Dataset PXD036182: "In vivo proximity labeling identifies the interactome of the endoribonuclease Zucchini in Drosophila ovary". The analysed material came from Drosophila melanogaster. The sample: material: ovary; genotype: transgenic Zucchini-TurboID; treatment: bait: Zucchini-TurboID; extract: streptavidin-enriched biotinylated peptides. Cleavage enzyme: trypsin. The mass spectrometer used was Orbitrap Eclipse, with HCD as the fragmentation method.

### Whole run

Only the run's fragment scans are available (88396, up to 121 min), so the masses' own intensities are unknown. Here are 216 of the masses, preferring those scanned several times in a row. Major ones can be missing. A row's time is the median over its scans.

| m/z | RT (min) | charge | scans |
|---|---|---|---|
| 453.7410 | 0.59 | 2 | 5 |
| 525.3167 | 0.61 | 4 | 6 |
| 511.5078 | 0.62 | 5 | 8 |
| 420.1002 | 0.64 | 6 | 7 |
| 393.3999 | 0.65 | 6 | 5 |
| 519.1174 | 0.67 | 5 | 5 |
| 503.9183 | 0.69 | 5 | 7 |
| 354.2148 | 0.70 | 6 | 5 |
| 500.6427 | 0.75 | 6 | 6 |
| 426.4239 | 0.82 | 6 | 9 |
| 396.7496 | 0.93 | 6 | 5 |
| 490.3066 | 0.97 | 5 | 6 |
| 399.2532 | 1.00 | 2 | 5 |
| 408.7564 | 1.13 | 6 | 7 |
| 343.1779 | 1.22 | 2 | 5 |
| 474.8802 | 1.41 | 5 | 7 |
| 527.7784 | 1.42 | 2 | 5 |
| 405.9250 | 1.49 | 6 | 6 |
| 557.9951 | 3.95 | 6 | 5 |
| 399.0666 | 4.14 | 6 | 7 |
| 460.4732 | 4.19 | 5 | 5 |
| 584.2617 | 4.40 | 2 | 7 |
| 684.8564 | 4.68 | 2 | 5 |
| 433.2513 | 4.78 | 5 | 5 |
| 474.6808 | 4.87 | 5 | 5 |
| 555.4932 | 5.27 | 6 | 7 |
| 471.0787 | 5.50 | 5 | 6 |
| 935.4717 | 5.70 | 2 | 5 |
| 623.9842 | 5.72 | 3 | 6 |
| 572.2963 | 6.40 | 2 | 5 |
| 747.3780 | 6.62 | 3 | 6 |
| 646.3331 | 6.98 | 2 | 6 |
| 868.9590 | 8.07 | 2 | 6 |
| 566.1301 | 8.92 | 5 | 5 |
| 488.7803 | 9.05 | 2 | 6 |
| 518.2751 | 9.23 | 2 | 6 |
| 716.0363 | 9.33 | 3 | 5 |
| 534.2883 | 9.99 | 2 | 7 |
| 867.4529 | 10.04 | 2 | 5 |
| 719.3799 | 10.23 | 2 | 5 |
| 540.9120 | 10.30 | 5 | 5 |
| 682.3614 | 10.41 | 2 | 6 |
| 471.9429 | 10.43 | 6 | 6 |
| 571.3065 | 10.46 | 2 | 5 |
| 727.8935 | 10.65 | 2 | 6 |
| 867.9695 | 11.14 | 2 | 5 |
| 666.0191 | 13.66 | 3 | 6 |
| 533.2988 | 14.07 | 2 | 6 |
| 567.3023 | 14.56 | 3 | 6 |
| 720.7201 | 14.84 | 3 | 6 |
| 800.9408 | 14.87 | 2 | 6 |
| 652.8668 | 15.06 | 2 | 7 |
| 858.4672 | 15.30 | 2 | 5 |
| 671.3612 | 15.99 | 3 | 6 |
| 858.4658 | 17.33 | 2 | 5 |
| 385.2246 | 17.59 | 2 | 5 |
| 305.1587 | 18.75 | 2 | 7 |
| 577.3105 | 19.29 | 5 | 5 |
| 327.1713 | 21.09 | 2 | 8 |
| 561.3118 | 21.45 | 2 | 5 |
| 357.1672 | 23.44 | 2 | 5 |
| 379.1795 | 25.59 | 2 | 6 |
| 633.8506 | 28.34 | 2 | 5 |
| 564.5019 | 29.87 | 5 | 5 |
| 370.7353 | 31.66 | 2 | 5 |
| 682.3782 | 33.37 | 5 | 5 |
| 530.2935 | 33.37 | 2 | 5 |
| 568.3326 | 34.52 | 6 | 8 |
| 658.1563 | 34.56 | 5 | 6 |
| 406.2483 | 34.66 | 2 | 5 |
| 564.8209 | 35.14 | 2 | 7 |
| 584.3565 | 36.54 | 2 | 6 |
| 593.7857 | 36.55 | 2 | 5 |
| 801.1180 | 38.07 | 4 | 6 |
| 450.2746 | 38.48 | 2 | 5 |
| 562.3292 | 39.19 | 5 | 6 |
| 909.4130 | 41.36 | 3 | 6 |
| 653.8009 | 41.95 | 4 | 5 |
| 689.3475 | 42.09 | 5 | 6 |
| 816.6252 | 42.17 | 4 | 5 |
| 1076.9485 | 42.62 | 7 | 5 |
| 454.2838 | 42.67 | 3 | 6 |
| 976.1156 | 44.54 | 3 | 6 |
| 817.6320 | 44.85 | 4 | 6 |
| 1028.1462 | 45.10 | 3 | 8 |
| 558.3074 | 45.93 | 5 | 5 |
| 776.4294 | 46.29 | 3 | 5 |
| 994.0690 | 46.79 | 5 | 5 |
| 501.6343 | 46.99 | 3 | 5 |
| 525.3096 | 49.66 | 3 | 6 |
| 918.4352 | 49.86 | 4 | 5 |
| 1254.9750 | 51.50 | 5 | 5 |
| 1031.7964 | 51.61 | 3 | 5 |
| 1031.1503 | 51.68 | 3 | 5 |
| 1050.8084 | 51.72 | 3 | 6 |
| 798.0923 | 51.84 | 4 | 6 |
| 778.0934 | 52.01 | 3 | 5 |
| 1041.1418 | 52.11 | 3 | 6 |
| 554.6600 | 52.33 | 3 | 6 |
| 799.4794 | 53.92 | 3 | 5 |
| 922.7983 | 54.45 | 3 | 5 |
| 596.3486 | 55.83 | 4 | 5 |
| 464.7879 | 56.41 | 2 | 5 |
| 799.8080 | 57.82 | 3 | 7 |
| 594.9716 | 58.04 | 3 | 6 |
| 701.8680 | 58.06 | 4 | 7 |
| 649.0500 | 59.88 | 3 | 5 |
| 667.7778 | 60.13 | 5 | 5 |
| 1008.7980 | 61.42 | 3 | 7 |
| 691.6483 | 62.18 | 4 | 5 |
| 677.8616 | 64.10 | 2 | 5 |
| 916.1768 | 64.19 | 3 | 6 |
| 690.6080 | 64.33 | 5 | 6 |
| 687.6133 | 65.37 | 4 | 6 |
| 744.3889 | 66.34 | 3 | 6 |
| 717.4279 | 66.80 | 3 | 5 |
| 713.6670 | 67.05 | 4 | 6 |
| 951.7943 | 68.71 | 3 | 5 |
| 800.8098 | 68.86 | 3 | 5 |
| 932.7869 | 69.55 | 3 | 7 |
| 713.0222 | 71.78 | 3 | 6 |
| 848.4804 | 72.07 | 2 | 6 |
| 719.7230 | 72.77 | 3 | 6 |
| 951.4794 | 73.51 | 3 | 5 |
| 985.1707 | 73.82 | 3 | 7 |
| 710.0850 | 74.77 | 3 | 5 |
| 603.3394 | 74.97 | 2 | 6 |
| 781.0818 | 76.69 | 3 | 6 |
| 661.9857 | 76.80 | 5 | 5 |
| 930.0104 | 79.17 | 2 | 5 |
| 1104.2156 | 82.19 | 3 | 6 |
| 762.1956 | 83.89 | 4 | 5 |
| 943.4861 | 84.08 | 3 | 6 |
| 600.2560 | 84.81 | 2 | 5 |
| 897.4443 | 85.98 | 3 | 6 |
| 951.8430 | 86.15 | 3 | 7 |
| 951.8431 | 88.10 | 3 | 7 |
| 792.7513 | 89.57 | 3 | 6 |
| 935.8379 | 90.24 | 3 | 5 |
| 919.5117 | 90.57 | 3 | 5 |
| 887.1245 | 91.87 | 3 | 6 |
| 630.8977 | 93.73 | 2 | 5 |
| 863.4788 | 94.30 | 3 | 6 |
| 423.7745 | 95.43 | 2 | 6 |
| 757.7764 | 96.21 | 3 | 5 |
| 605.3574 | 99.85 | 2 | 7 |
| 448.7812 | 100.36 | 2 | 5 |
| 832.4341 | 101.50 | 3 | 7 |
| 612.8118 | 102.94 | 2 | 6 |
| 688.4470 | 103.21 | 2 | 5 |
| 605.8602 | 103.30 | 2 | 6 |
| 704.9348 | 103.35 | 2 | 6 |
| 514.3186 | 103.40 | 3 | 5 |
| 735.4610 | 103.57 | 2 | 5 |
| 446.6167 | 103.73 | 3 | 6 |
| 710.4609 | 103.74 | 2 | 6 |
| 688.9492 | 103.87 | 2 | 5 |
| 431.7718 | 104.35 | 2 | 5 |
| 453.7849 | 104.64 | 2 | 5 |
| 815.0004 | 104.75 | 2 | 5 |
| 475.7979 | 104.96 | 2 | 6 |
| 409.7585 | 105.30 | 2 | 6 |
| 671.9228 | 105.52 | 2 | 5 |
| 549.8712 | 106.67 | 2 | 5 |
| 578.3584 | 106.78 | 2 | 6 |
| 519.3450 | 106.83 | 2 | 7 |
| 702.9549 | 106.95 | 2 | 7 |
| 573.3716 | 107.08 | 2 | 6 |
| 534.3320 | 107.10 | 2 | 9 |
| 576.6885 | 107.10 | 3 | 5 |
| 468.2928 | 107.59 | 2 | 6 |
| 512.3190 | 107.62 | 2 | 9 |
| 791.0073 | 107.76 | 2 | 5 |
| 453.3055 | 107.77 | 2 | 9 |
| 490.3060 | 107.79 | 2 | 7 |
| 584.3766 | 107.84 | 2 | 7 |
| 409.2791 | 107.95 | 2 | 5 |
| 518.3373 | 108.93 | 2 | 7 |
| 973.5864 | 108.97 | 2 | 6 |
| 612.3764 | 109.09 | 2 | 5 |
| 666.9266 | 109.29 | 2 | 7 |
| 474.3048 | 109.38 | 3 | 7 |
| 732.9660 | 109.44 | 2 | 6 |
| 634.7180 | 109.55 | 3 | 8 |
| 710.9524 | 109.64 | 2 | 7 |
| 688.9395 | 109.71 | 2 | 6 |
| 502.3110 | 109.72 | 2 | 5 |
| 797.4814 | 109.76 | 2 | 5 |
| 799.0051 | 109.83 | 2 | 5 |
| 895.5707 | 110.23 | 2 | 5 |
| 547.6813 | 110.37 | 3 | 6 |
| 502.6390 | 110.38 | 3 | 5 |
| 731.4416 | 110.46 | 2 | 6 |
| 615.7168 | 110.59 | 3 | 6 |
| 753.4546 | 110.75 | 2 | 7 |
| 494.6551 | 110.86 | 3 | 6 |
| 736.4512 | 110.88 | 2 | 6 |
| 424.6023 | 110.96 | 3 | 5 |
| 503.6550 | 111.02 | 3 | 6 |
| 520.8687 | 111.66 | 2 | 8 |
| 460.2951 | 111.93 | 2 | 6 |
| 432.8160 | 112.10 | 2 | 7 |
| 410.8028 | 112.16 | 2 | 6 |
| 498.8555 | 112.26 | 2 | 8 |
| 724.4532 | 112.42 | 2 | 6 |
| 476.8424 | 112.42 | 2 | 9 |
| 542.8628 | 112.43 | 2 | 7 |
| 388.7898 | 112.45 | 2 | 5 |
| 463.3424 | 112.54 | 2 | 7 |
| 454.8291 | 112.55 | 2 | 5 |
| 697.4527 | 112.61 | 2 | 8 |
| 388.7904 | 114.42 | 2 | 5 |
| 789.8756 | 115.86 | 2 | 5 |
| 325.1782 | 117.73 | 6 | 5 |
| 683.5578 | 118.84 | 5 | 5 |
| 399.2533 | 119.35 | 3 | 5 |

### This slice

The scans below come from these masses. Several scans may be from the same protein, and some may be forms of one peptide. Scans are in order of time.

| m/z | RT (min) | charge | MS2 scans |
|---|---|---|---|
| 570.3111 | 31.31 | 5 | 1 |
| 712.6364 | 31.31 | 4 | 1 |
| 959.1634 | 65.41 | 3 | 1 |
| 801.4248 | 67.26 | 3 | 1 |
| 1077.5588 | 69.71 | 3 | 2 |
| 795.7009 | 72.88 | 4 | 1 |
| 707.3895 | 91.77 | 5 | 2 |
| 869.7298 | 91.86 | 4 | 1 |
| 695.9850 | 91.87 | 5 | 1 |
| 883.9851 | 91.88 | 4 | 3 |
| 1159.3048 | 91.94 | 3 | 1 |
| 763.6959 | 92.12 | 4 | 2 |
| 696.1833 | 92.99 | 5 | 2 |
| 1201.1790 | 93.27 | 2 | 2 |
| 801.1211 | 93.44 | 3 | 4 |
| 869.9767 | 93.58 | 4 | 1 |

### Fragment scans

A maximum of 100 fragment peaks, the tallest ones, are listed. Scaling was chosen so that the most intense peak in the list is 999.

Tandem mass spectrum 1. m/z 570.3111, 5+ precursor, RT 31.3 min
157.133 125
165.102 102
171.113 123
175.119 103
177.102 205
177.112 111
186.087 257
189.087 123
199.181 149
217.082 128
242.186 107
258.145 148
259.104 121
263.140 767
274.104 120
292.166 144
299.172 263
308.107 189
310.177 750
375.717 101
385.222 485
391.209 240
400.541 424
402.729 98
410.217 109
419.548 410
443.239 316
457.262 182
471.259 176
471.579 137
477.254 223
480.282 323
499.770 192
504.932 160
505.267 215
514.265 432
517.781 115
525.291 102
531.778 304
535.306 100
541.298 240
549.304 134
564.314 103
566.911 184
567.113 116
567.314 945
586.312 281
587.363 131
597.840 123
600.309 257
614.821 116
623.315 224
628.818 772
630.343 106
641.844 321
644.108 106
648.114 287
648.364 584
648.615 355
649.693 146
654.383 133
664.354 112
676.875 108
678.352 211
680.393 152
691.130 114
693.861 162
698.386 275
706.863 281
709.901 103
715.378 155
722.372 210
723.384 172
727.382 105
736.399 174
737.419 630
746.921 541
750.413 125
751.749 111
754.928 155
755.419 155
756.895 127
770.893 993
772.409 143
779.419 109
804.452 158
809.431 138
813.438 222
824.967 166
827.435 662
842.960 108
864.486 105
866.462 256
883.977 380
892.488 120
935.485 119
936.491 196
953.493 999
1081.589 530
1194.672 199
Interpreted peaks: y2 +YK 310.177 | y4 +GI 480.282 | y5 +S 567.314 | y6 +I 680.393 | y7 +G 737.419 | y8 +E 866.462 | y9 +S 953.493 | y9++ 477.254 | y10 +K 1081.589 | y10++ 541.298 | y11 +I 1194.672 | y11++ 597.840 | y12++ +I 654.383 | y14++ +GQ 746.921 | y16++ +GV 824.967 | b3 +SGN 259.104 | b10++ 531.778 | b11++ +H 600.309 | b11+++ 400.541 | b12++ +G 628.818 | b12+++ 419.548 | b13++ +V 678.352 | b14++ +G 706.863 | b14+++ 471.579 | b15++ +Q 770.893 | b15+++ 514.265 | b16++ +I 827.435 | b17++ +I 883.977 | b21+++ 723.384 | y2-H2O 292.166 | y5-H2O 549.304 | y9-H2O 935.485 | y13-NH3++ 709.901 | prec-NH3^5 566.911 | internal GI 171.113 | internal GQ 186.087 | internal SE-CO 189.087 | internal SE 217.082 | internal IK 242.186 | internal GIS 258.145 | internal SEG 274.104 | internal GQI 299.172 | prec-NH3^5 13C 567.113
Best hit: SGNPKFRGFAHGVGQIIKSEGISGIYK (very high, 99%)

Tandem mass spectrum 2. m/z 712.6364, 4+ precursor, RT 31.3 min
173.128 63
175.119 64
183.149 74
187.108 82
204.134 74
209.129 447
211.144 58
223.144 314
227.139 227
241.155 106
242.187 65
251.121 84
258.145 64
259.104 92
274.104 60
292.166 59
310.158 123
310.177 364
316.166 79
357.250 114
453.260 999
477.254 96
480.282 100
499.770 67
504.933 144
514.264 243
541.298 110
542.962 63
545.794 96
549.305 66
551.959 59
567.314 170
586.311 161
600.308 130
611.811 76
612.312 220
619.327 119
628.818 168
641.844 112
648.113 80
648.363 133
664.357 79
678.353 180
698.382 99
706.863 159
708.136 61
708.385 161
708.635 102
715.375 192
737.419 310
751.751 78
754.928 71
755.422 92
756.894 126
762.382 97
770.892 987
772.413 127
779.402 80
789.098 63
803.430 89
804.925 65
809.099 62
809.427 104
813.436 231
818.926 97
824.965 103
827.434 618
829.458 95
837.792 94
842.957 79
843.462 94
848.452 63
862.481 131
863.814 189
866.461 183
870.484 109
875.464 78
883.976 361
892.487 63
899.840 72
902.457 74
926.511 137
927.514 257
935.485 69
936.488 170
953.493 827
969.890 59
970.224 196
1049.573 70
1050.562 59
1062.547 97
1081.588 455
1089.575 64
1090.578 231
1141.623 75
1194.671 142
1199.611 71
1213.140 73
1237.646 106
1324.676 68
Same neutral mass as scan 1, in a different charge state and at about the same time. Shared peaks include scan 1's y7, y8, y9, y9++, y10, y10++, y11 and y16++.
Interpreted peaks: y2 +YK 310.177 | y4 +GI 480.282 | y5 +S 567.314 | y7 +GI 737.419 | y8 +E 866.461 | y9 +S 953.493 | y9++ 477.254 | y10 +K 1081.588 | y10++ 541.298 | y11 +I 1194.671 | y16++ 824.965 | y24+++ 863.814 | y24++++ 648.113 | b3 +SGN 259.104 | b6++ +PKF 316.166 | b10 1062.547 | b11 +H 1199.611 | b11++ 600.308 | b12++ +G 628.818 | b13++ +V 678.353 | b14++ +G 706.863 | b15++ +Q 770.892 | b15+++ 514.264 | b16++ +I 827.434 | b16+++ 551.959 | b17++ +I 883.976 | b24++ 1213.140 | b24+++ 809.099 | y2-H2O 292.166 | y5-H2O 549.305 | y8-H2O 848.452 | y9-H2O 935.485 | b15-NH3++ 762.382 | b16-NH3++ 818.926 | b17-NH3++ 875.464 | prec-H2O++++ 708.136 | prec-NH3++++ 708.385 | internal IK 242.187 | internal GIS 258.145 | internal SEG 274.104 | y24++++ 13C 648.363 | prec-NH3++++ 13C 708.635 | b24+++ 13C 809.427
Best hit: SGNPKFRGFAHGVGQIIKSEGISGIYK (very high, 99%)

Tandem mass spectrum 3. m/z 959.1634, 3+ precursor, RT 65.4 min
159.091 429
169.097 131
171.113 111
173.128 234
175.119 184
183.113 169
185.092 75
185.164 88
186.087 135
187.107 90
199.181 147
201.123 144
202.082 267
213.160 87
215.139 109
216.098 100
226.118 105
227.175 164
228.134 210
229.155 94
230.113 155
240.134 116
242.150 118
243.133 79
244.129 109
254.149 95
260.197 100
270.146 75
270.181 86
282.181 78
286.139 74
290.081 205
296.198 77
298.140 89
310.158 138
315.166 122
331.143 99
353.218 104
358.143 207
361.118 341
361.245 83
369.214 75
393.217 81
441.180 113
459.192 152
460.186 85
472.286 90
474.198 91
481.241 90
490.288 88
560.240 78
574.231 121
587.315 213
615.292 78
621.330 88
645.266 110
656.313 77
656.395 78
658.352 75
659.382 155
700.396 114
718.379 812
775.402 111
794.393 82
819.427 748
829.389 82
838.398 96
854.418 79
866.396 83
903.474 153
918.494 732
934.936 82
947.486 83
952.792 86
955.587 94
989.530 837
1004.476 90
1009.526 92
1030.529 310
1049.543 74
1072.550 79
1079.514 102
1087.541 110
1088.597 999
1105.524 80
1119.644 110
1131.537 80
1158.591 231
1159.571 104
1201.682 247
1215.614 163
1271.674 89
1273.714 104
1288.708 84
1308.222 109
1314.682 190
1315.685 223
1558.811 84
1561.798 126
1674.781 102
Interpreted peaks: y2 +IK 260.197 | y3 +T 361.245 | y4 +E 490.288 | y5 +M 621.330 | y6 +P 718.379 | y7 +T 819.427 | y8 +V 918.494 | y9 +A 989.530 | y10 +V 1088.597 | y11 +I 1201.682 | y14 +C[+57.0215]EA 1561.798 | b2 +SN 202.082 | b6 587.315 | b7 +L 700.396 | b10 +C[+57.0215]GL 1030.529 | b11 +G 1087.541 | b12 +A 1158.591 | b13 +G 1215.614 | b14 +V 1314.682 | b17 +C[+57.0215]EA 1674.781 | b17-NH3++ 829.389 | internal GL 171.113 | internal VT-CO 173.128 | internal VT-H2O 183.113 | internal IV-CO 185.164 | internal GAG 186.087 | internal LL-CO 199.181 | internal VT 201.123 | internal IV 213.160 | internal TI 215.139 | internal LL 227.175 | internal GLG 228.134 | internal LGA 242.150 | internal VAV 270.181 | internal C[+57.0215]E 290.081 | internal LC[+57.0215]G 331.143 | internal PME 358.143 | internal C[+57.0215]EA 361.118 | internal AVTP 369.214 | internal TPME 459.192 | internal VC[+57.0215]EA 460.186 | internal C[+57.0215]EAI 474.198 | b14 13C 1315.685
Best hit: SNSGKLLC[+57.0215]GLGAGVC[+57.0215]EAIVAVTPMETIK (very high, 99%)

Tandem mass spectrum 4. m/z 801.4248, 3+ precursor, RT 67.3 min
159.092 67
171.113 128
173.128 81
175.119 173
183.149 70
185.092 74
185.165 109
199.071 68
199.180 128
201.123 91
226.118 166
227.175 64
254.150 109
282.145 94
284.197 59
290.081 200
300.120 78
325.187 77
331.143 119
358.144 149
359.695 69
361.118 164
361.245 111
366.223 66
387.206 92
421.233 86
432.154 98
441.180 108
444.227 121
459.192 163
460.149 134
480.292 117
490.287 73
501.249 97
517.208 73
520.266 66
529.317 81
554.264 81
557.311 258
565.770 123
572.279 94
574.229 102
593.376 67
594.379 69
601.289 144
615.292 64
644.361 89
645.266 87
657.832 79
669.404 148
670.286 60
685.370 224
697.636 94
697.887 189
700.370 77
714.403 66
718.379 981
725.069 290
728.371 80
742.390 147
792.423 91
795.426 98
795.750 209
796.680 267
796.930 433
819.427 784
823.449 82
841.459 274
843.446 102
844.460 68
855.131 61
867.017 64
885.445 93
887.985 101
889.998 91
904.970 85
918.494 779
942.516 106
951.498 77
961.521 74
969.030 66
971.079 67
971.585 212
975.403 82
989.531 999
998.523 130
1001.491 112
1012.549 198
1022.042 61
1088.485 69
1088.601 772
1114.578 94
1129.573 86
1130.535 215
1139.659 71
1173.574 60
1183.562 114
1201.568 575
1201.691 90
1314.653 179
Relative to scan 3, this peptide measures about 473.22 Da lighter. The peaks in common include that scan's y3, y4, y6, y7, y8, y9, y10 and y11. Shifted by that mass: scan 3's b7 to 227.175 (b2 here), b10 to 557.311 (b5 here), b12 to 685.370 (b7 here), b13 to 742.390 (b8 here), b14 to 841.459 (b9 here).
Interpreted peaks: y3 +TIK 361.245 | y4 +E 490.287 | y6 +PM 718.379 | y6++ 359.695 | y7 +T 819.427 | y8 +V 918.494 | y9 +A 989.531 | y10 +V 1088.601 | y11 +I 1201.691 | b2 +LL 227.175 | b3 +C[+57.0215] 387.206 | b4 +G 444.227 | b5 +L 557.311 | b7 +GA 685.370 | b8 +G 742.390 | b9 +V 841.459 | b10 +C[+57.0215] 1001.491 | b11 +E 1130.535 | b12 +A 1201.568 | b13 +I 1314.653 | y6-H2O 700.370 | b9-H2O 823.449 | b12-H2O 1183.562 | a2 199.180 | a5 529.317 | a12 1173.574 | prec-NH3+++ 795.750 | internal GL 171.113 | internal VT-CO 173.128 | internal VT 201.123 | internal AIV 284.197 | internal C[+57.0215]E 290.081 | internal LC[+57.0215]G 331.143 | internal PME 358.144 | internal C[+57.0215]EA 361.118 | internal TPME 459.192
Best hit: LLC[+57.0215]GLGAGVC[+57.0215]EAIVAVTPMETIK (very high, 99%)

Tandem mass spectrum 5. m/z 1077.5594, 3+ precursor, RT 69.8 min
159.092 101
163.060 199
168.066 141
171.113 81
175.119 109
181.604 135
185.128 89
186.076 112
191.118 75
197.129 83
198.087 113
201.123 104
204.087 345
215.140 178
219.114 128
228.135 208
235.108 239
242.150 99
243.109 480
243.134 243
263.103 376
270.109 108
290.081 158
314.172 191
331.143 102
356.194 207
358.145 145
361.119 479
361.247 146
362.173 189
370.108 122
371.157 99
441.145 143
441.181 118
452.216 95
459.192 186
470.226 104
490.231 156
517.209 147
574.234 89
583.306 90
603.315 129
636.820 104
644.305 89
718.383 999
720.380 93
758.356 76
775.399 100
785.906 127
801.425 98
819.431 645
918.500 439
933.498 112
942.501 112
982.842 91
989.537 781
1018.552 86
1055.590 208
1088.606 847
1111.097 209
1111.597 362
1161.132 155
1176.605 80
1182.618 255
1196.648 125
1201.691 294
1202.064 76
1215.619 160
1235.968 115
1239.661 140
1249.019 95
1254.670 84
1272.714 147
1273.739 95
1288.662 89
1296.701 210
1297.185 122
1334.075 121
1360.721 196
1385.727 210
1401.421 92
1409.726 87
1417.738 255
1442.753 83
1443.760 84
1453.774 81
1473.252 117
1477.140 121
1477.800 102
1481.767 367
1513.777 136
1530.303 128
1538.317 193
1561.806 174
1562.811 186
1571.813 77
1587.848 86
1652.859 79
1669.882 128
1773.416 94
Relative to scan 3, the neutral mass is about 355.19 Da heavier. Recurring here: that scan's y3, y6, y7, y8, y9, y10, y11 and y14. Moved by the same mass: that scan's b6 to 942.501 (b9 here), b7 to 1055.590 (b10 here), b10 to 1385.727 (b13 here), b11 to 1442.753 (b14 here), b12 to 1513.777 (b15 here).
Interpreted peaks: y3 +TIK 361.247 | y6 +PME 718.383 | y7 +T 819.431 | y8 +V 918.500 | y9 +A 989.537 | y10 +V 1088.606 | y11 +I 1201.691 | y14 +C[+57.0215]EA 1561.806 | b2 +[+57.0215]-GQ 243.109 | b3 +L 356.194 | b6 +SNS 644.305 | b9 +GKL 942.501 | b10 +L 1055.590 | b11 +C[+57.0215] 1215.619 | b12++ +G 636.820 | b13 +L 1385.727 | b14 +G 1442.753 | b15 +A 1513.777 | b16++ +G 785.906 | b17 +V 1669.882 | y5-H2O 603.315 | y7-H2O 801.425 | b17-NH3 1652.859 | internal GLG 228.135 | internal LGA 242.150 | internal EAI 314.172 | internal LC[+57.0215]G 331.143 | internal PME 358.145 | internal C[+57.0215]EA 361.119 | internal TPME 459.192 | b14 13C 1443.760 | y14 13C 1562.811
Best hit: [+57.0215]-GQLSNSGKLLC[+57.0215]GLGAGVC[+57.0215]EAIVAVTPMETIK (low, 60%) or something unlisted (low, 40%)

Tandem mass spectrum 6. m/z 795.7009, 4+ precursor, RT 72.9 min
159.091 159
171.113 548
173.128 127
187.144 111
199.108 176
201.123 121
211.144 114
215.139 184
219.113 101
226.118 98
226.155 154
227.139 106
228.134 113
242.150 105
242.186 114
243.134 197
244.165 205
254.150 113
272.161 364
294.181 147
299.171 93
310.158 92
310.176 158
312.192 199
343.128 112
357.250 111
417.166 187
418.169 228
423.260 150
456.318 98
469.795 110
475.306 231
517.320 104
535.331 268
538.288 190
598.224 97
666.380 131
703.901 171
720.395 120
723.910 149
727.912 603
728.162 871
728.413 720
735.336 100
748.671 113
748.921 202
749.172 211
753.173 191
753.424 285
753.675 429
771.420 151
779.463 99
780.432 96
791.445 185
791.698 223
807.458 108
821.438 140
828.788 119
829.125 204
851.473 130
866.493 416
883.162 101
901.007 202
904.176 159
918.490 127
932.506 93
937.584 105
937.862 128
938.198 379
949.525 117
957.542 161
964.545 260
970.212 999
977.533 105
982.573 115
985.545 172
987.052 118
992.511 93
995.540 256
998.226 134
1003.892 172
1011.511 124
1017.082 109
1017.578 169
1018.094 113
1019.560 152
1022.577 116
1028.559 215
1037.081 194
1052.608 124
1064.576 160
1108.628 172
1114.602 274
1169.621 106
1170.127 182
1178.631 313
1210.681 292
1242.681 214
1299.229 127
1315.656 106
Interpreted peaks: y2 +YK 310.176 | y3 +L 423.260 | y4 +D 538.288 | y5 +K 666.380 | y6 +L 779.463 | y7 +S 866.493 | y8 +E 995.540 | y9 +L 1108.628 | y16++ 985.545 | y19++ +GSN 1114.602 | y20++ +Q 1178.631 | y21++ +K 1242.681 | y21+++ 828.788 | y22++ +L 1299.229 | y23+++ +I 904.176 | y24+++ +T 937.862 | y25+++ +P 970.212 | y25++++ 727.912 | y26+++ +T 1003.892 | y26++++ 753.173 | b2 +GL 171.113 | b3 +T 272.161 | b12 1210.681 | b18++ 987.052 | b26+++ 957.542 | y8-H2O 977.533 | y20-H2O++ 1169.621 | y20-NH3++ 1170.127 | b3-H2O 254.150 | b15-NH3++ 753.424 | a3 244.165 | prec-NH3++++ 791.445 | internal LTP-H2O 294.181 | internal LTP 312.192 | internal TILK 456.318 | y25++++ 13C 728.162 | y25++++ 13C2 728.413 | prec-NH3++++ 13C 791.698 | y21+++ 13C 829.125 | y24+++ 13C 938.198
Best hit: GLTPTILKQGSNQAIRFFVLESLKDLYK (very high, 99%)

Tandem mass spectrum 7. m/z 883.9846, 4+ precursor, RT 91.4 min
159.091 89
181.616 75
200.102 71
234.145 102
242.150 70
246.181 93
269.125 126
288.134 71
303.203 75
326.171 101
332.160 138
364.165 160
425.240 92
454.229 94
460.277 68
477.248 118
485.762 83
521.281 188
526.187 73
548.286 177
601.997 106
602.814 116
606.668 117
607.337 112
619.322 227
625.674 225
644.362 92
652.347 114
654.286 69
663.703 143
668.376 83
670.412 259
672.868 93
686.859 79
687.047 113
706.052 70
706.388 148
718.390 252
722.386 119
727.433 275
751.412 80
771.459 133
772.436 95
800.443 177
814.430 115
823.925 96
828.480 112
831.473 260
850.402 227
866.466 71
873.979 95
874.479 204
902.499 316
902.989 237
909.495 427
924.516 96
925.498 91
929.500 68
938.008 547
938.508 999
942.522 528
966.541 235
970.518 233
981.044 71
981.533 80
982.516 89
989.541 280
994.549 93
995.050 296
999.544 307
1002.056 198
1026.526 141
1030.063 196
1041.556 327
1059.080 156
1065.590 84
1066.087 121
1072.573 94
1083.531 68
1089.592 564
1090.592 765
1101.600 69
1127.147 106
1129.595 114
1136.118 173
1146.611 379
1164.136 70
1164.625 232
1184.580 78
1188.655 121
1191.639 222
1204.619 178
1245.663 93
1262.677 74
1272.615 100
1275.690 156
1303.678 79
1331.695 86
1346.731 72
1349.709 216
Interpreted peaks: y2 +VK 246.181 | y4 +DV 460.277 | y6 +PL 670.412 | y7 +T 771.459 | y9 +GN 942.522 | y10 +F 1089.592 | y11 +V 1188.655 | y12 +S 1275.690 | y13 +A 1346.731 | b5 526.187 | b6 +K 654.286 | b8 +PV 850.402 | b11 +PK[+57.0215]L 1245.663 | b12++ +V 672.868 | b15++ +VGV 800.443 | b16++ +F 873.979 | b17+++ +G 601.997 | b18++ +A 938.008 | b18+++ 625.674 | b19++ +I 994.549 | b20++ +A 1030.063 | b20+++ 687.047 | b21+++ +G 706.052 | b34+++ 1129.595 | y9-H2O 924.516 | y9-NH3 925.498 | y10-NH3 1072.573 | y24-NH3++ 1136.118 | b18-NH3++ 929.500 | b24-H2O++ 1164.136 | b24-NH3++ 1164.625 | internal AGA 200.102 | internal GAI 242.150 | internal PLD 326.171 | internal PLDV 425.240 | b21+++ 13C 706.388 | b18++ 13C 938.508 | y10 13C 1090.592
Best hit: GDDHTKPVPK[+57.0215]LVVGVFGAIAGAASVFGNTPLDVVK (moderate, 70%) or something unlisted (very low, 30%)

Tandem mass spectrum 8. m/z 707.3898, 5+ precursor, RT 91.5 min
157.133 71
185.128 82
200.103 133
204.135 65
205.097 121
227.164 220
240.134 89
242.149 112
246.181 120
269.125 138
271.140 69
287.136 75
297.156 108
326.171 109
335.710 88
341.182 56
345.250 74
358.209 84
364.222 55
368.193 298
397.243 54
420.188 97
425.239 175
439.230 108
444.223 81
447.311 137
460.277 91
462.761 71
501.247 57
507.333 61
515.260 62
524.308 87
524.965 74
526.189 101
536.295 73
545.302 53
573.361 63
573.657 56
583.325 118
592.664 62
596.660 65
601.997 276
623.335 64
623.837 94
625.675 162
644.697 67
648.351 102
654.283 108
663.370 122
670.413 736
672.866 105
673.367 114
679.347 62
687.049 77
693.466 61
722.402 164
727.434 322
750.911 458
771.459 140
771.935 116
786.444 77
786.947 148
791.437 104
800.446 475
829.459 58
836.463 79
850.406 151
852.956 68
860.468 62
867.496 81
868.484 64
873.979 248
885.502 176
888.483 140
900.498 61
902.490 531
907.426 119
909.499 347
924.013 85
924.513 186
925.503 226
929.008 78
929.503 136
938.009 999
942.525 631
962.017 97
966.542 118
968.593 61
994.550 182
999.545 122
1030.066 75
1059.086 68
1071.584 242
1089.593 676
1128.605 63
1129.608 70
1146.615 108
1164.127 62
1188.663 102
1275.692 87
Interpreted peaks: y2 +VK 246.181 | y3 +V 345.250 | y4 +D 460.277 | y5 +L 573.361 | y6 +P 670.413 | y6++ 335.710 | y7 +T 771.459 | y8 +N 885.502 | y9 +G 942.525 | y10 +F 1089.593 | y10++ 545.302 | y11 +V 1188.663 | y12 +S 1275.692 | b5 526.189 | b6 +K 654.283 | b8 +PV 850.406 | b11++ +PK[+57.0215]L 623.335 | b12++ +V 672.866 | b13++ +V 722.402 | b14++ +G 750.911 | b15++ +V 800.446 | b16++ +F 873.979 | b17++ +G 902.490 | b17+++ 601.997 | b18++ +A 938.009 | b18+++ 625.675 | b19++ +I 994.550 | b19+++ 663.370 | b20++ +A 1030.066 | b20+++ 687.049 | b23++ +GAA 1129.608 | y8-H2O 867.496 | y8-NH3 868.484 | y9-H2O 924.513 | y9-NH3 925.503 | y9-H2O++ 462.761 | y10-H2O 1071.584 | y10-H2O++ 536.295 | b15-H2O++ 791.437 | b18-H2O++ 929.008 | b18-NH3++ 929.503 | b24-H2O++ 1164.127 | internal AI-CO 157.133 | internal AI 185.128 | internal AGA 200.103 | internal FG 205.097 | internal GAI 242.149 | internal AGAA 271.140 | internal GAAS 287.136 | internal PLD 326.171 | internal FGNT 420.188 | internal PLDV 425.239 | internal PLDVV 524.308 | b11++ 13C 623.837 | b12++ 13C 673.367
Best hit: GDDHTKPVPK[+57.0215]LVVGVFGAIAGAASVFGNTPLDVVK (moderate, 65%) or something unlisted (very low, 35%)

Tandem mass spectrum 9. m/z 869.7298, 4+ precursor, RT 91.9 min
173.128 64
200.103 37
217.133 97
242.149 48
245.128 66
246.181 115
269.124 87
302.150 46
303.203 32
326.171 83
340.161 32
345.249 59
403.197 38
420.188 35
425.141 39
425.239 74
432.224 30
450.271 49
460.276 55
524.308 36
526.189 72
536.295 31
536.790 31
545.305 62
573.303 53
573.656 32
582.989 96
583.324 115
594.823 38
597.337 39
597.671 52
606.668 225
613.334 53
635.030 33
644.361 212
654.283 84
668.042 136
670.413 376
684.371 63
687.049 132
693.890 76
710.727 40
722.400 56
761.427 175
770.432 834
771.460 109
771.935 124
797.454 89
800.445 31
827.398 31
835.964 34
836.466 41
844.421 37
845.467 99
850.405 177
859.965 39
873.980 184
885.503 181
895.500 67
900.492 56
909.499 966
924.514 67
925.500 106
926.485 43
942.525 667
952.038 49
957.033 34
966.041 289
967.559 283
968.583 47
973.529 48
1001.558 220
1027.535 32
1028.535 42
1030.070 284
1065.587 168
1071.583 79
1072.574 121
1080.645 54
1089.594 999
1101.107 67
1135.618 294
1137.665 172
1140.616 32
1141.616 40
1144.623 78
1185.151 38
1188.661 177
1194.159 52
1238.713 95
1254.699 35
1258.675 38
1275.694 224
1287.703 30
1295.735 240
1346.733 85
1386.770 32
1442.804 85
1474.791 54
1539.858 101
Interpreted peaks: y2 +VK 246.181 | y3 +V 345.249 | y3++ 173.128 | y4 +D 460.276 | y6 +PL 670.413 | y7 +T 771.460 | y8 +N 885.503 | y9 +G 942.525 | y10 +F 1089.594 | y10++ 545.305 | y12 +SV 1275.694 | y13 +A 1346.733 | y15 +GA 1474.791 | b4 425.141 | b5 +T 526.189 | b6 +K 654.283 | b8 +PV 850.405 | b11++ +PKL 594.823 | b12 +V 1287.703 | b12++ 644.361 | b13 +V 1386.770 | b13++ 693.890 | b14++ +G 722.400 | b15++ +V 771.935 | b16++ +F 845.467 | b17++ +G 873.980 | b17+++ 582.989 | b18++ +A 909.499 | b18+++ 606.668 | b19++ +I 966.041 | b20++ +A 1001.558 | b20+++ 668.042 | b21++ +G 1030.070 | b21+++ 687.049 | b22++ +A 1065.587 | b22+++ 710.727 | b23++ +A 1101.107 | b24++ +S 1144.623 | b25++ +V 1194.159 | y9-H2O 924.514 | y9-NH3 925.500 | y10-H2O 1071.583 | y10-NH3 1072.574 | y10-H2O++ 536.295 | y10-NH3++ 536.790 | y12-NH3 1258.675 | b16-H2O++ 836.466 | b18-H2O++ 900.492 | b19-H2O++ 957.033 | b24-H2O++ 1135.618 | b25-H2O++ 1185.151 | internal AGA 200.103 | internal GAI 242.149 | internal PLD 326.171 | internal FGNT 420.188 | internal PLDV 425.239 | internal PLDVV 524.308 | b17+++ 13C 583.324
Best hit: GDDHTKPVPKLVVGVFGAIAGAASVFGNTPLDVVK (very high, 99%)
Likely co-fragmented peptide: SLPFGTGLGLLAYFGVK [z=2] - y3 303.203 | y4 450.271 | y5 613.334 | y6 684.371 | y7 797.454 | y9 967.559 | y10 1080.645 | y11 1137.665 | y12 1238.713 | y13 1295.735 | y14 1442.804 | y15 1539.858

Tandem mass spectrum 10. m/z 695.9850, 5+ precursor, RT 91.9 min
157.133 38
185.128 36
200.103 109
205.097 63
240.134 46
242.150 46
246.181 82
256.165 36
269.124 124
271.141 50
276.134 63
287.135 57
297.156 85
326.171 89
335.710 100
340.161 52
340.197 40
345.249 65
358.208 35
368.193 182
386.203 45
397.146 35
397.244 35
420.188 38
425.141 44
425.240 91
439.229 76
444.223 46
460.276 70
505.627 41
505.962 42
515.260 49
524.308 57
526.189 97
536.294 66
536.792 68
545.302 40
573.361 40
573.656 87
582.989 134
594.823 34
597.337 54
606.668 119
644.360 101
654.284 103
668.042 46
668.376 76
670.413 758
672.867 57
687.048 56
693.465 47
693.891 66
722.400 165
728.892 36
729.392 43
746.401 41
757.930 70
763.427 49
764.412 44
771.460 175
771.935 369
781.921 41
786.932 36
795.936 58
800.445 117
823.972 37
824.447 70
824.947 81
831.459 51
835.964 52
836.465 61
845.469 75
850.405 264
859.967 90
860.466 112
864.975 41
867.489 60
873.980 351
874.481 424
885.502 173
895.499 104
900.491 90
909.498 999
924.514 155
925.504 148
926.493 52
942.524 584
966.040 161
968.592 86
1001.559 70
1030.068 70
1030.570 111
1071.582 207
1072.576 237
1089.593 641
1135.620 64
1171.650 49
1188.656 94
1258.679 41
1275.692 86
Same neutral mass as scan 9, in a different charge state and at about the same time. Shared peaks include that scan's y4, y6, y7, y8, y9, y10, y10++ and y12.
Interpreted peaks: y2 +VK 246.181 | y3 +V 345.249 | y4 +D 460.276 | y5 +L 573.361 | y6 +P 670.413 | y6++ 335.710 | y7 +T 771.460 | y8 +N 885.502 | y9 +G 942.524 | y10 +F 1089.593 | y10++ 545.302 | y12 +SV 1275.692 | b4 425.141 | b5 +T 526.189 | b6 +K 654.284 | b8 +PV 850.405 | b11++ +PKL 594.823 | b12++ +V 644.360 | b13++ +V 693.891 | b14++ +G 722.400 | b15++ +V 771.935 | b16++ +F 845.469 | b17++ +G 873.980 | b17+++ 582.989 | b18++ +A 909.498 | b18+++ 606.668 | b19++ +I 966.040 | b20++ +A 1001.559 | b20+++ 668.042 | b21++ +G 1030.068 | b21+++ 687.048 | y8-H2O 867.489 | y9-H2O 924.514 | y9-NH3 925.504 | y10-H2O 1071.582 | y10-NH3 1072.576 | y10-H2O++ 536.294 | y10-NH3++ 536.792 | y15-H2O++ 728.892 | y15-NH3++ 729.392 | y16-H2O++ 764.412 | b16-H2O++ 836.465 | b17-H2O++ 864.975 | b18-H2O++ 900.491 | b24-H2O++ 1135.620 | a4 397.146 | internal AI-CO 157.133 | internal AI 185.128 | internal AGA 200.103 | internal FG 205.097 | internal GAI 242.150 | internal VVG 256.165 | internal AGAA 271.141 | internal FGA 276.134 | internal GAAS 287.135 | internal PLD 326.171 | internal FGNT 420.188 | internal PLDV 425.240 | internal PLDVV 524.308 | b20+++ 13C 668.376 | b17++ 13C 874.481 | b21++ 13C 1030.570
Best hit: GDDHTKPVPKLVVGVFGAIAGAASVFGNTPLDVVK (very high, 99%)

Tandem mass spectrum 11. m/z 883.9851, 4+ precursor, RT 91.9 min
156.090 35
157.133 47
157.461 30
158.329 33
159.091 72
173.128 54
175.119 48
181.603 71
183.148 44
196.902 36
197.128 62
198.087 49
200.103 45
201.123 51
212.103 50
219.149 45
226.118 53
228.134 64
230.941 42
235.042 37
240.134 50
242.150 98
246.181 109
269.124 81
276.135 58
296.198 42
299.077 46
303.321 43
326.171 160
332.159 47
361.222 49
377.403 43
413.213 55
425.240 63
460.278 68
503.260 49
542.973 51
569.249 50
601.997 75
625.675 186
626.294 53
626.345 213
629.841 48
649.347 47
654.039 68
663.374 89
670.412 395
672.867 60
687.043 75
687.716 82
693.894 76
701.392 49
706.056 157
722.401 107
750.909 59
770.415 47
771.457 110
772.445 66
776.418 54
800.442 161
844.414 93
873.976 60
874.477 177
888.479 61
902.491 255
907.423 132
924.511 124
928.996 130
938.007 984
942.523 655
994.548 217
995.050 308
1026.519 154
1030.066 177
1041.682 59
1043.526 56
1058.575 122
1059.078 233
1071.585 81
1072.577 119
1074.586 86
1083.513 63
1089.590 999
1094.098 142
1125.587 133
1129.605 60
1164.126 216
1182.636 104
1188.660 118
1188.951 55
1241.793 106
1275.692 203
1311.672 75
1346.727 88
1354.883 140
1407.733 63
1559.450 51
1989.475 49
Interpreted peaks: y2 +VK 246.181 | y3++ +V 173.128 | y4 +D 460.278 | y6 +PL 670.412 | y7 +T 771.457 | y9 +GN 942.523 | y10 +F 1089.590 | y11 +V 1188.660 | y12 +S 1275.692 | y13 +A 1346.727 | b8 907.423 | b12++ 672.867 | b13++ +V 722.401 | b14++ +G 750.909 | b15++ +V 800.442 | b16++ +F 873.976 | b17++ +G 902.491 | b17+++ 601.997 | b18++ +A 938.007 | b18+++ 625.675 | b19++ +I 994.548 | b19+++ 663.374 | b20++ +A 1030.066 | b20+++ 687.043 | b21++ +G 1058.575 | b21+++ 706.056 | b22++ +A 1094.098 | b23++ +A 1129.605 | y9-H2O 924.511 | y10-H2O 1071.585 | y10-NH3 1072.577 | y12-NH3++ 629.841 | b18-H2O++ 928.996 | b24-H2O++ 1164.126 | internal PV 197.128 | internal AGA 200.103 | internal GAI 242.150 | internal FGA 276.135 | internal PLD 326.171 | internal PLDV 425.240 | b19++ 13C 995.050 | b21++ 13C 1059.078
Best hit: GDDH[+57.0215]TKPVPKLVVGVFGAIAGAASVFGNTPLDVVK (very low, 30%) or GDDHTK[+57.0215]PVPKLVVGVFGAIAGAASVFGNTPLDVVK (very low, 25%) or something unlisted (low, 45%)
The peaks do not settle the modification site.

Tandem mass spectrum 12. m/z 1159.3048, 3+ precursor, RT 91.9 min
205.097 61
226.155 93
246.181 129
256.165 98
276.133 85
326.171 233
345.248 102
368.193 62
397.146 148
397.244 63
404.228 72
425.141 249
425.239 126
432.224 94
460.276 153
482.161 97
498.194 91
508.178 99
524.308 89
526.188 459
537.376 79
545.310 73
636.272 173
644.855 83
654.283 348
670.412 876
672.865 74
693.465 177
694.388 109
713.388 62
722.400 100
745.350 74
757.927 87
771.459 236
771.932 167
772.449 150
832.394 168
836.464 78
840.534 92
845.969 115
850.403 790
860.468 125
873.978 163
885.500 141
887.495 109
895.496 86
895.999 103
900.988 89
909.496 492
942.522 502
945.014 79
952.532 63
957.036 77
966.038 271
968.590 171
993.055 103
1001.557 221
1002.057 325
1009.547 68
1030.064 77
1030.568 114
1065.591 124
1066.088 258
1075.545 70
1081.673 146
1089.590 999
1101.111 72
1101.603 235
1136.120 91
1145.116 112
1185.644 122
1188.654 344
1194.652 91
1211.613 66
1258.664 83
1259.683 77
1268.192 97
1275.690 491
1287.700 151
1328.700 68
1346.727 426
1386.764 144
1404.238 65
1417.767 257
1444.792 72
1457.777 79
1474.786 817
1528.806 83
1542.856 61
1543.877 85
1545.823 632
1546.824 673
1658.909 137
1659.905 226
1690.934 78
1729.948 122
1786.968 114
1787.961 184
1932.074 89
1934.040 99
Same neutral mass as scan 9, at another charge and at about the same time. Recurring here: scan 9's y6, y7, y8, y9, y10, y12, y13 and y15.
Interpreted peaks: y2 +VK 246.181 | y3 +V 345.248 | y4 +D 460.276 | y6 +PL 670.412 | y7 +T 771.459 | y8 +N 885.500 | y9 +G 942.522 | y10 +F 1089.590 | y12 +SV 1275.690 | y13 +A 1346.727 | y14 +A 1417.767 | y15 +G 1474.786 | y16 +A 1545.823 | y17 +I 1658.909 | y18 +A 1729.948 | y19 +G 1786.968 | y20 +F 1934.040 | b4 425.141 | b5 +T 526.188 | b6 +K 654.283 | b8 +PV 850.403 | b10 +PK 1075.545 | b12 +LV 1287.700 | b13 +V 1386.764 | b14++ +G 722.400 | b15 +V 1542.856 | b15++ 771.932 | b17++ +FG 873.978 | b18++ +A 909.496 | b19++ +I 966.038 | b20++ +A 1001.557 | b21++ +G 1030.064 | b22++ +A 1065.591 | b23++ +A 1101.111 | y12-NH3 1258.664 | y16-NH3 1528.806 | b5-H2O 508.178 | b6-H2O 636.272 | b8-H2O 832.394 | b14-H2O++ 713.388 | b16-H2O++ 836.464 | b18-NH3++ 900.988 | b19-H2O++ 957.036 | b25-NH3++ 1185.644 | a4 397.146 | a5 498.194 | internal FG 205.097 | internal KP 226.155 | internal VVG 256.165 | internal FGA 276.133 | internal PLD 326.171 | internal PLDV 425.239 | internal PLDVV 524.308 | internal PKLVV 537.376 | b20++ 13C 1002.057 | b21++ 13C 1030.568 | b22++ 13C 1066.088 | y16 13C 1546.824 | y17 13C 1659.905 | y19 13C 1787.961
Best hit: GDDHTKPVPKLVVGVFGAIAGAASVFGNTPLDVVK (very high, 99%)

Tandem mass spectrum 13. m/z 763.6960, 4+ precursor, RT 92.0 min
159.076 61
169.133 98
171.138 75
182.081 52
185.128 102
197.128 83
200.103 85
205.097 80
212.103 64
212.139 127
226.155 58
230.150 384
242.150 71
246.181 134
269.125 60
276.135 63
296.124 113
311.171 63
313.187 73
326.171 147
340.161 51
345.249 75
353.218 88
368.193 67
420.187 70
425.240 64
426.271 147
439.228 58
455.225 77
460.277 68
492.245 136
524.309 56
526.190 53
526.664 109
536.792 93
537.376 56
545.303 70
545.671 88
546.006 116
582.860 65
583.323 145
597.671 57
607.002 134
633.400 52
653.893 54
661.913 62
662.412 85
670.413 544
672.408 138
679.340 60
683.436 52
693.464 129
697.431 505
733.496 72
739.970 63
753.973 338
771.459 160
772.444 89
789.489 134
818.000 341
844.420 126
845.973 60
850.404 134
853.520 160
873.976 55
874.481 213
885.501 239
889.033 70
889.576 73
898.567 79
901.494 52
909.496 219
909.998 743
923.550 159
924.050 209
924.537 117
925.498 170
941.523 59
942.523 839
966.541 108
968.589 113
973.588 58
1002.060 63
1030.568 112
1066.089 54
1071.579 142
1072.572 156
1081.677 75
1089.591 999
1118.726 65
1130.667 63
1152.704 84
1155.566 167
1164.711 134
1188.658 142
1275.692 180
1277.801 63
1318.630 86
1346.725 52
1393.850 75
Compared with scan 10, the neutral mass is about 424.13 Da lighter. The peaks in common include that scan's y4, y6, y7, y8, y9, y10, y10++ and y12. Moved by the same mass, divided by the ion's charge: that scan's b6 to 230.150 (b2 here), b8 to 426.271 (b4 here), b16++ to 633.400 (b12++ here), b17++ to 661.913 (b13++ here), b18++ to 697.431 (b14++ here).
Interpreted peaks: y2 +VK 246.181 | y3 +V 345.249 | y4 +D 460.277 | y6 +PL 670.413 | y7 +T 771.459 | y8 +N 885.501 | y9 +G 942.523 | y10 +F 1089.591 | y10++ 545.303 | y11 +V 1188.658 | y12 +S 1275.692 | y13 +A 1346.725 | b2 +TK 230.150 | b4 +PV 426.271 | b11 1118.726 | b12++ +F 633.400 | b13++ +G 661.913 | b14 +A 1393.850 | b14++ 697.431 | b15++ +I 753.973 | b16++ +A 789.489 | b16+++ 526.664 | b17++ +G 818.000 | b17+++ 545.671 | b18++ +A 853.520 | b19++ +A 889.033 | y9-NH3 925.498 | y10-H2O 1071.579 | y10-NH3 1072.572 | y10-NH3++ 536.792 | b2-H2O 212.139 | b20-H2O++ 923.550 | b20-NH3++ 924.050 | internal AS 159.076 | internal PV-CO 169.133 | internal AI 185.128 | internal PV 197.128 | internal AGA 200.103 | internal FG 205.097 | internal KP 226.155 | internal GAI 242.150 | internal FGA 276.135 | internal GAIA 313.187 | internal PLD 326.171 | internal FGNT 420.187 | internal PLDV 425.240 | internal PLDVV 524.309 | internal PKLVV 537.376 | b17+++ 13C 546.006 | b13++ 13C 662.412
Best hit: TKPVPKLVVGVFGAIAGAASVFGNTPLDVVK (very high, 99%)

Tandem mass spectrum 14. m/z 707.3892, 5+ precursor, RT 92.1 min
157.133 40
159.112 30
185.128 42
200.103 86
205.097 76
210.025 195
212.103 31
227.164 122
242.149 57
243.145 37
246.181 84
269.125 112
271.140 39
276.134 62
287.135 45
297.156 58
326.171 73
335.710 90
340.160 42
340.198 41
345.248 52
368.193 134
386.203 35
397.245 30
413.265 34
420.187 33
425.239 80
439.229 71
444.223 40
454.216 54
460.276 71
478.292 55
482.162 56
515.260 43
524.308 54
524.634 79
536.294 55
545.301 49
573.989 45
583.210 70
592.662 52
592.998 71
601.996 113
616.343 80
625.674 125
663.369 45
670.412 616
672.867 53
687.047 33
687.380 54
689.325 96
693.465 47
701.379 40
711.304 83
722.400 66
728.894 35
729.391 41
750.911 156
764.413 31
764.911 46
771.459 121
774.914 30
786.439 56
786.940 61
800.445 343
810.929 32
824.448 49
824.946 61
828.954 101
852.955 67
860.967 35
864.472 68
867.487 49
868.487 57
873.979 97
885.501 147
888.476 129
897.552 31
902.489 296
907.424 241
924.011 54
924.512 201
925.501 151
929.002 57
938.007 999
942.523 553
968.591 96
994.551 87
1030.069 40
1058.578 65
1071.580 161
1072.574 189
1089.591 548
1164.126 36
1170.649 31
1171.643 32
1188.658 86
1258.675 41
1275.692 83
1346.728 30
Interpreted peaks: y2 +VK 246.181 | y3 +V 345.248 | y4 +D 460.276 | y6 +PL 670.412 | y6++ 335.710 | y7 +T 771.459 | y8 +N 885.501 | y9 +G 942.523 | y10 +F 1089.591 | y10++ 545.301 | y11 +V 1188.658 | y12 +S 1275.692 | y13 +A 1346.728 | b4 482.162 | b5 +T 583.210 | b6 +K 711.304 | b8 +PV 907.424 | b8++ 454.216 | b12++ 672.867 | b13++ +V 722.400 | b14++ +G 750.911 | b15++ +V 800.445 | b16++ +F 873.979 | b17++ +G 902.489 | b17+++ 601.996 | b18++ +A 938.007 | b18+++ 625.674 | b19++ +I 994.551 | b19+++ 663.369 | b20++ +A 1030.069 | b20+++ 687.047 | b21++ +G 1058.578 | b26+++ 864.472 | y8-H2O 867.487 | y9-H2O 924.512 | y9-NH3 925.501 | y10-H2O 1071.580 | y10-NH3 1072.574 | y10-H2O++ 536.294 | y11-H2O 1170.649 | y11-NH3 1171.643 | y12-NH3 1258.675 | y15-H2O++ 728.894 | y16-H2O++ 764.413 | b18-H2O++ 929.002 | b24-H2O++ 1164.126 | internal AI-CO 157.133 | internal AI 185.128 | internal AGA 200.103 | internal FG 205.097 | internal GAI 242.149 | internal AGAA 271.140 | internal FGA 276.134 | internal GAAS 287.135 | internal PLD 326.171 | internal FGNT 420.187 | internal PLDV 425.239 | internal PLDVV 524.308 | b20+++ 13C 687.380 | y15-H2O++ 13C 729.391 | y16-H2O++ 13C 764.911
Best hit: [+57.0215]-GDDHTKPVPKLVVGVFGAIAGAASVFGNTPLDVVK (very low, 35%) or GDDH[+57.0215]TKPVPKLVVGVFGAIAGAASVFGNTPLDVVK (very low, 30%) or something unlisted (very low, 35%)
The peaks do not settle the modification site.

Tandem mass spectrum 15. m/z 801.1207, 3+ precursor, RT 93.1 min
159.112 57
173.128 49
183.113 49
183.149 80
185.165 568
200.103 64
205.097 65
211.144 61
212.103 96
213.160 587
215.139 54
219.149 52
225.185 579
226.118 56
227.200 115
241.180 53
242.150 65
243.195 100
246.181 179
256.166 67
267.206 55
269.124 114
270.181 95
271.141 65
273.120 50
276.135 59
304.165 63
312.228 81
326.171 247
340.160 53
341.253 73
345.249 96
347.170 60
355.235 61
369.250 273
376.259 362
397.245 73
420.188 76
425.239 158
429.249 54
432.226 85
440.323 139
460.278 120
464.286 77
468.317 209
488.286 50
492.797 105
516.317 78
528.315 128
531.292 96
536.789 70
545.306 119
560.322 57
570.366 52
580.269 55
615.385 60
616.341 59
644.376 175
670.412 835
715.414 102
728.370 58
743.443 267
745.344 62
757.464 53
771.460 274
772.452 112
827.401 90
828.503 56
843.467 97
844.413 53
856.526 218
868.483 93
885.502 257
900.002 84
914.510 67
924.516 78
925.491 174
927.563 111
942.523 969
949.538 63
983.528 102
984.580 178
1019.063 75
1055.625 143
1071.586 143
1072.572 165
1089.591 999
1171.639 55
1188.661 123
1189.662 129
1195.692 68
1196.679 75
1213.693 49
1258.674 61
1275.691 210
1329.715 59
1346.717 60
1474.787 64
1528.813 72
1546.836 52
Compared with scan 13, this peptide measures about 650.41 Da lighter. The peaks in common include scan 13's y4, y6, y7, y8, y9, y10, y11 and y12. Moved by the same mass: that scan's b11 to 468.317 (b5 here), b14 to 743.443 (b8 here).
Interpreted peaks: y2 +VK 246.181 | y3 +V 345.249 | y3++ 173.128 | y4 +D 460.278 | y6 +PL 670.412 | y7 +T 771.460 | y8 +N 885.502 | y9 +G 942.523 | y10 +F 1089.591 | y11 +V 1188.661 | y12 +S 1275.691 | y15 +GAA 1474.787 | b2 +LV 213.160 | b3 +V 312.228 | b4 +G 369.250 | b5 +V 468.317 | b6 +F 615.385 | b8 +GA 743.443 | b9 +I 856.526 | b10 +A 927.563 | b11 +G 984.580 | b12 +A 1055.625 | b14 +AS 1213.693 | y8-NH3 868.483 | y9-H2O 924.516 | y9-NH3 925.491 | y10-H2O 1071.586 | y10-NH3 1072.572 | y10-NH3++ 536.789 | y11-NH3 1171.639 | y12-NH3 1258.674 | b14-H2O 1195.692 | a2 185.165 | a4 341.253 | a5 440.323 | internal PL-CO 183.149 | internal AGA 200.103 | internal FG 205.097 | internal PL 211.144 | internal GAI 242.150 | internal VVG 256.166 | internal AGAA 271.141 | internal GNT 273.120 | internal FGA 276.135 | internal GVF 304.165 | internal PLD 326.171 | internal VVGV 355.235 | internal FGNT 420.188 | internal PLDV 425.239 | y11 13C 1189.662
Best hit: LVVGVFGAIAGAASVFGNTPLDVVK (very high, 99%)

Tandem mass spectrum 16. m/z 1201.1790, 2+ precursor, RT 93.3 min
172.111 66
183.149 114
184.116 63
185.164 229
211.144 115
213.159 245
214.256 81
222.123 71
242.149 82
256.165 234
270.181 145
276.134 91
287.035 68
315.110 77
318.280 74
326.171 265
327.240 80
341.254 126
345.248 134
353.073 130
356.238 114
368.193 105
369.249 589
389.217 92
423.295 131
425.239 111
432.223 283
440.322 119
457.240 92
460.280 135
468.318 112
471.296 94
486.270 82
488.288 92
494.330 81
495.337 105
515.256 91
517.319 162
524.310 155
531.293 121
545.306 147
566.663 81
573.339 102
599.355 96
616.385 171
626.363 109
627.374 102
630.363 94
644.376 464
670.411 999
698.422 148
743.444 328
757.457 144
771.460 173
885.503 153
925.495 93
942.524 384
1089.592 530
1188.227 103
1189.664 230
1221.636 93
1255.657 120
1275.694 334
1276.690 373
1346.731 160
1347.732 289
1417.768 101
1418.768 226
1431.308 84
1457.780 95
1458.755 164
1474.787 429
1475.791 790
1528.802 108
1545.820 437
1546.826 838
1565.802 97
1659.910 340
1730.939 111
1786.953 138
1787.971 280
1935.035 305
The same neutral mass as scan 15, in a different charge state and at about the same time. The peaks in common include that scan's y4, y6, y7, y8, y9, y10, y12 and y15.
Interpreted peaks: y3 +VVK 345.248 | y4 +D 460.280 | y6 +PL 670.411 | y7 +T 771.460 | y8 +N 885.503 | y9 +G 942.524 | y10 +F 1089.592 | y12 +SV 1275.694 | y13 +A 1346.731 | y14 +A 1417.768 | y15 +G 1474.787 | y16 +A 1545.820 | y19 +GAI 1786.953 | b2 +LV 213.159 | b4 +VG 369.249 | b5 +V 468.318 | b8 +FGA 743.444 | y3-H2O 327.240 | y9-NH3 925.495 | y16-NH3 1528.802 | a2 185.164 | a4 341.254 | a5 440.322 | internal GAI 242.149 | internal VVG 256.165 | internal FGA 276.134 | internal PLD 326.171 | internal FGAI 389.217 | internal PLDV 425.239 | internal PLDVV 524.310 | y12 13C 1276.690 | y19 13C 1787.971
Best hit: LVVGVFGAIAGAASVFGNTPLDVVK (very high, 98%)

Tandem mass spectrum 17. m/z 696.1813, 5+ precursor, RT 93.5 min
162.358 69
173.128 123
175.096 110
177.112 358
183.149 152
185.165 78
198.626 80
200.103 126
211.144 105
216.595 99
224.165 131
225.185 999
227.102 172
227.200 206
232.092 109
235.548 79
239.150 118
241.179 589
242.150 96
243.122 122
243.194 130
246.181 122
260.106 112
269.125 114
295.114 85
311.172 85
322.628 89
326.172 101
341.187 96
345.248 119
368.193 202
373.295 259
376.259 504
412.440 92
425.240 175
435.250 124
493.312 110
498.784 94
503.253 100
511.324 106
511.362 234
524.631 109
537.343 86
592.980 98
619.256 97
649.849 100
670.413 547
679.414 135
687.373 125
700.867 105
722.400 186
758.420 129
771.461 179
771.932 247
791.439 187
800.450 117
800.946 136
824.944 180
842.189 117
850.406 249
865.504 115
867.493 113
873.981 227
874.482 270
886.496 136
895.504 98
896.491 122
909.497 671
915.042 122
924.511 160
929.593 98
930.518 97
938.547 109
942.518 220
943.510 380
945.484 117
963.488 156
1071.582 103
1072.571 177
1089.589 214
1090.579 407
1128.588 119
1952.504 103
Against scan 12, the neutral mass is about 0.98 Da heavier. Shared peaks include that scan's b14++, b15++, b17++, b18++, y2, y3, y6 and y7. Moved by the same mass: that scan's y9 to 943.510, y10 to 1090.579.
Interpreted peaks: y2 +VK 246.181 | y3 +V 345.248 | y3++ 173.128 | y6 +PLD 670.413 | y7 +T 771.461 | y9 +GN[+0.9840] 943.510 | y10 +F 1090.579 | b8 850.406 | b14++ 722.400 | b15++ +V 771.932 | b17++ +FG 873.981 | b18++ +A 909.497 | y10-H2O 1072.571 | internal AGA 200.103 | internal GAI 242.150 | internal PLD 326.172 | internal PLDV 425.240 | b17++ 13C 874.482
Best hit: GDDHTKPVPKLVVGVFGAIAGAASVFGN[+0.9840]TPLDVVK (high, 85%) or something unlisted (very low, 15%)

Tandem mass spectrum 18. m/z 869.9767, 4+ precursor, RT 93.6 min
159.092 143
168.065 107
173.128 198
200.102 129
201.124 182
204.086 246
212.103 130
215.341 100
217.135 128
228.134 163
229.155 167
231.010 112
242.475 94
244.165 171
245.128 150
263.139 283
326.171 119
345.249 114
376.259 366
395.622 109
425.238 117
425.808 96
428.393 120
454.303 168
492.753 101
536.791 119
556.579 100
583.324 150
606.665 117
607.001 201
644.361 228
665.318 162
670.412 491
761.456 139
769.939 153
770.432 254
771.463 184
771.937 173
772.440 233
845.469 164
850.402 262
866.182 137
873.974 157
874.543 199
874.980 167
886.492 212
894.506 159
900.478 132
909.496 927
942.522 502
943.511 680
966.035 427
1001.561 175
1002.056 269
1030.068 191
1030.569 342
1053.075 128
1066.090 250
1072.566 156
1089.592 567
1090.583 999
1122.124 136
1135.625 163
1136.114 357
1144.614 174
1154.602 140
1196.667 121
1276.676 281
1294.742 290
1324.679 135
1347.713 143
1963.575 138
Same neutral mass as scan 17, at another charge and at about the same time. The peaks in common include that scan's b17++, b18++, y3, y3++, y6, y7, y9 and y10.
Interpreted peaks: y3 +VVK 345.249 | y3++ 173.128 | y6 +PLD 670.412 | y7 +T 771.463 | y8 +N[+0.9840] 886.492 | y9 +G 943.511 | y10 +F 1090.583 | y12 +SV 1276.676 | y13 +A 1347.713 | b8 850.402 | b12++ 644.361 | b15++ +VGV 771.937 | b16++ +F 845.469 | b17++ +G 873.974 | b18++ +A 909.496 | b18+++ 606.665 | b19++ +I 966.035 | b20++ +A 1001.561 | b21++ +G 1030.068 | b24++ +AAS 1144.614 | y2-NH3 229.155 | y10-H2O 1072.566 | y10-H2O++ 536.791 | b18-H2O++ 900.478 | b24-H2O++ 1135.625 | b24-NH3++ 1136.114 | internal AGA 200.102 | internal PLD 326.171 | internal PLDV 425.238 | b18+++ 13C 607.001 | b15++ 13C 772.440 | b20++ 13C 1002.056 | b21++ 13C 1030.569
Best hit: GDDHTKPVPKLVVGVFGAIAGAASVFGN[+0.9840]TPLDVVK (high, 95%)

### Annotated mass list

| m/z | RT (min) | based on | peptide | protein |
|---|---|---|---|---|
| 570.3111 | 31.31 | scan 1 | SGNPKFRGFAHGVGQIIKSEGISGIYK | sea |
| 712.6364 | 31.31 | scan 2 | SGNPKFRGFAHGVGQIIKSEGISGIYK | sea |
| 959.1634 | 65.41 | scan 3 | SNSGKLLC[+57.0215]GLGAGVC[+57.0215]EAIVAVTPMETIK | sea |
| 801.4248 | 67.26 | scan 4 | LLC[+57.0215]GLGAGVC[+57.0215]EAIVAVTPMETIK | sea |
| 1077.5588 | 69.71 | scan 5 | [+57.0215]-GQLSNSGKLLC[+57.0215]GLGAGVC[+57.0215]EAIVAVTPMETIK (uncertain) | sea, if the peptide is right |
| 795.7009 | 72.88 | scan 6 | GLTPTILKQGSNQAIRFFVLESLKDLYK | sea |
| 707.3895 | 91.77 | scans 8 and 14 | GDDHTKPVPK[+57.0215]LVVGVFGAIAGAASVFGNTPLDVVK (uncertain) | sea, if the peptide is right |
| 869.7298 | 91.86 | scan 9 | GDDHTKPVPKLVVGVFGAIAGAASVFGNTPLDVVK | sea |
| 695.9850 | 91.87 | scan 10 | GDDHTKPVPKLVVGVFGAIAGAASVFGNTPLDVVK | sea |
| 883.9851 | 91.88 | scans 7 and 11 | GDDHTKPVPK[+57.0215]LVVGVFGAIAGAASVFGNTPLDVVK (uncertain) | sea, if the peptide is right |
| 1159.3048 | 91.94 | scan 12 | GDDHTKPVPKLVVGVFGAIAGAASVFGNTPLDVVK | sea |
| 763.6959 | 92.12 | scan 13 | TKPVPKLVVGVFGAIAGAASVFGNTPLDVVK | sea |
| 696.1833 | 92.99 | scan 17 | GDDHTKPVPKLVVGVFGAIAGAASVFGN[+0.9840]TPLDVVK | sea |
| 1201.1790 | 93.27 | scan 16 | LVVGVFGAIAGAASVFGNTPLDVVK | sea |
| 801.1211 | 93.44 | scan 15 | LVVGVFGAIAGAASVFGNTPLDVVK | sea |
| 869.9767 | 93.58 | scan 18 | GDDHTKPVPKLVVGVFGAIAGAASVFGN[+0.9840]TPLDVVK | sea |

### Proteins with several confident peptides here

- Scans 1, 2, 3, 4, 6, 9, 10, 12, 13, 15, 16, 17 and 18: 7 peptides of Citrate transport protein (sea, Q7KSQ0). These scans cover residues 128-155 and 164-253 of its 317 residues. Scans 5, 7, 8, 11 and 14 may belong here too.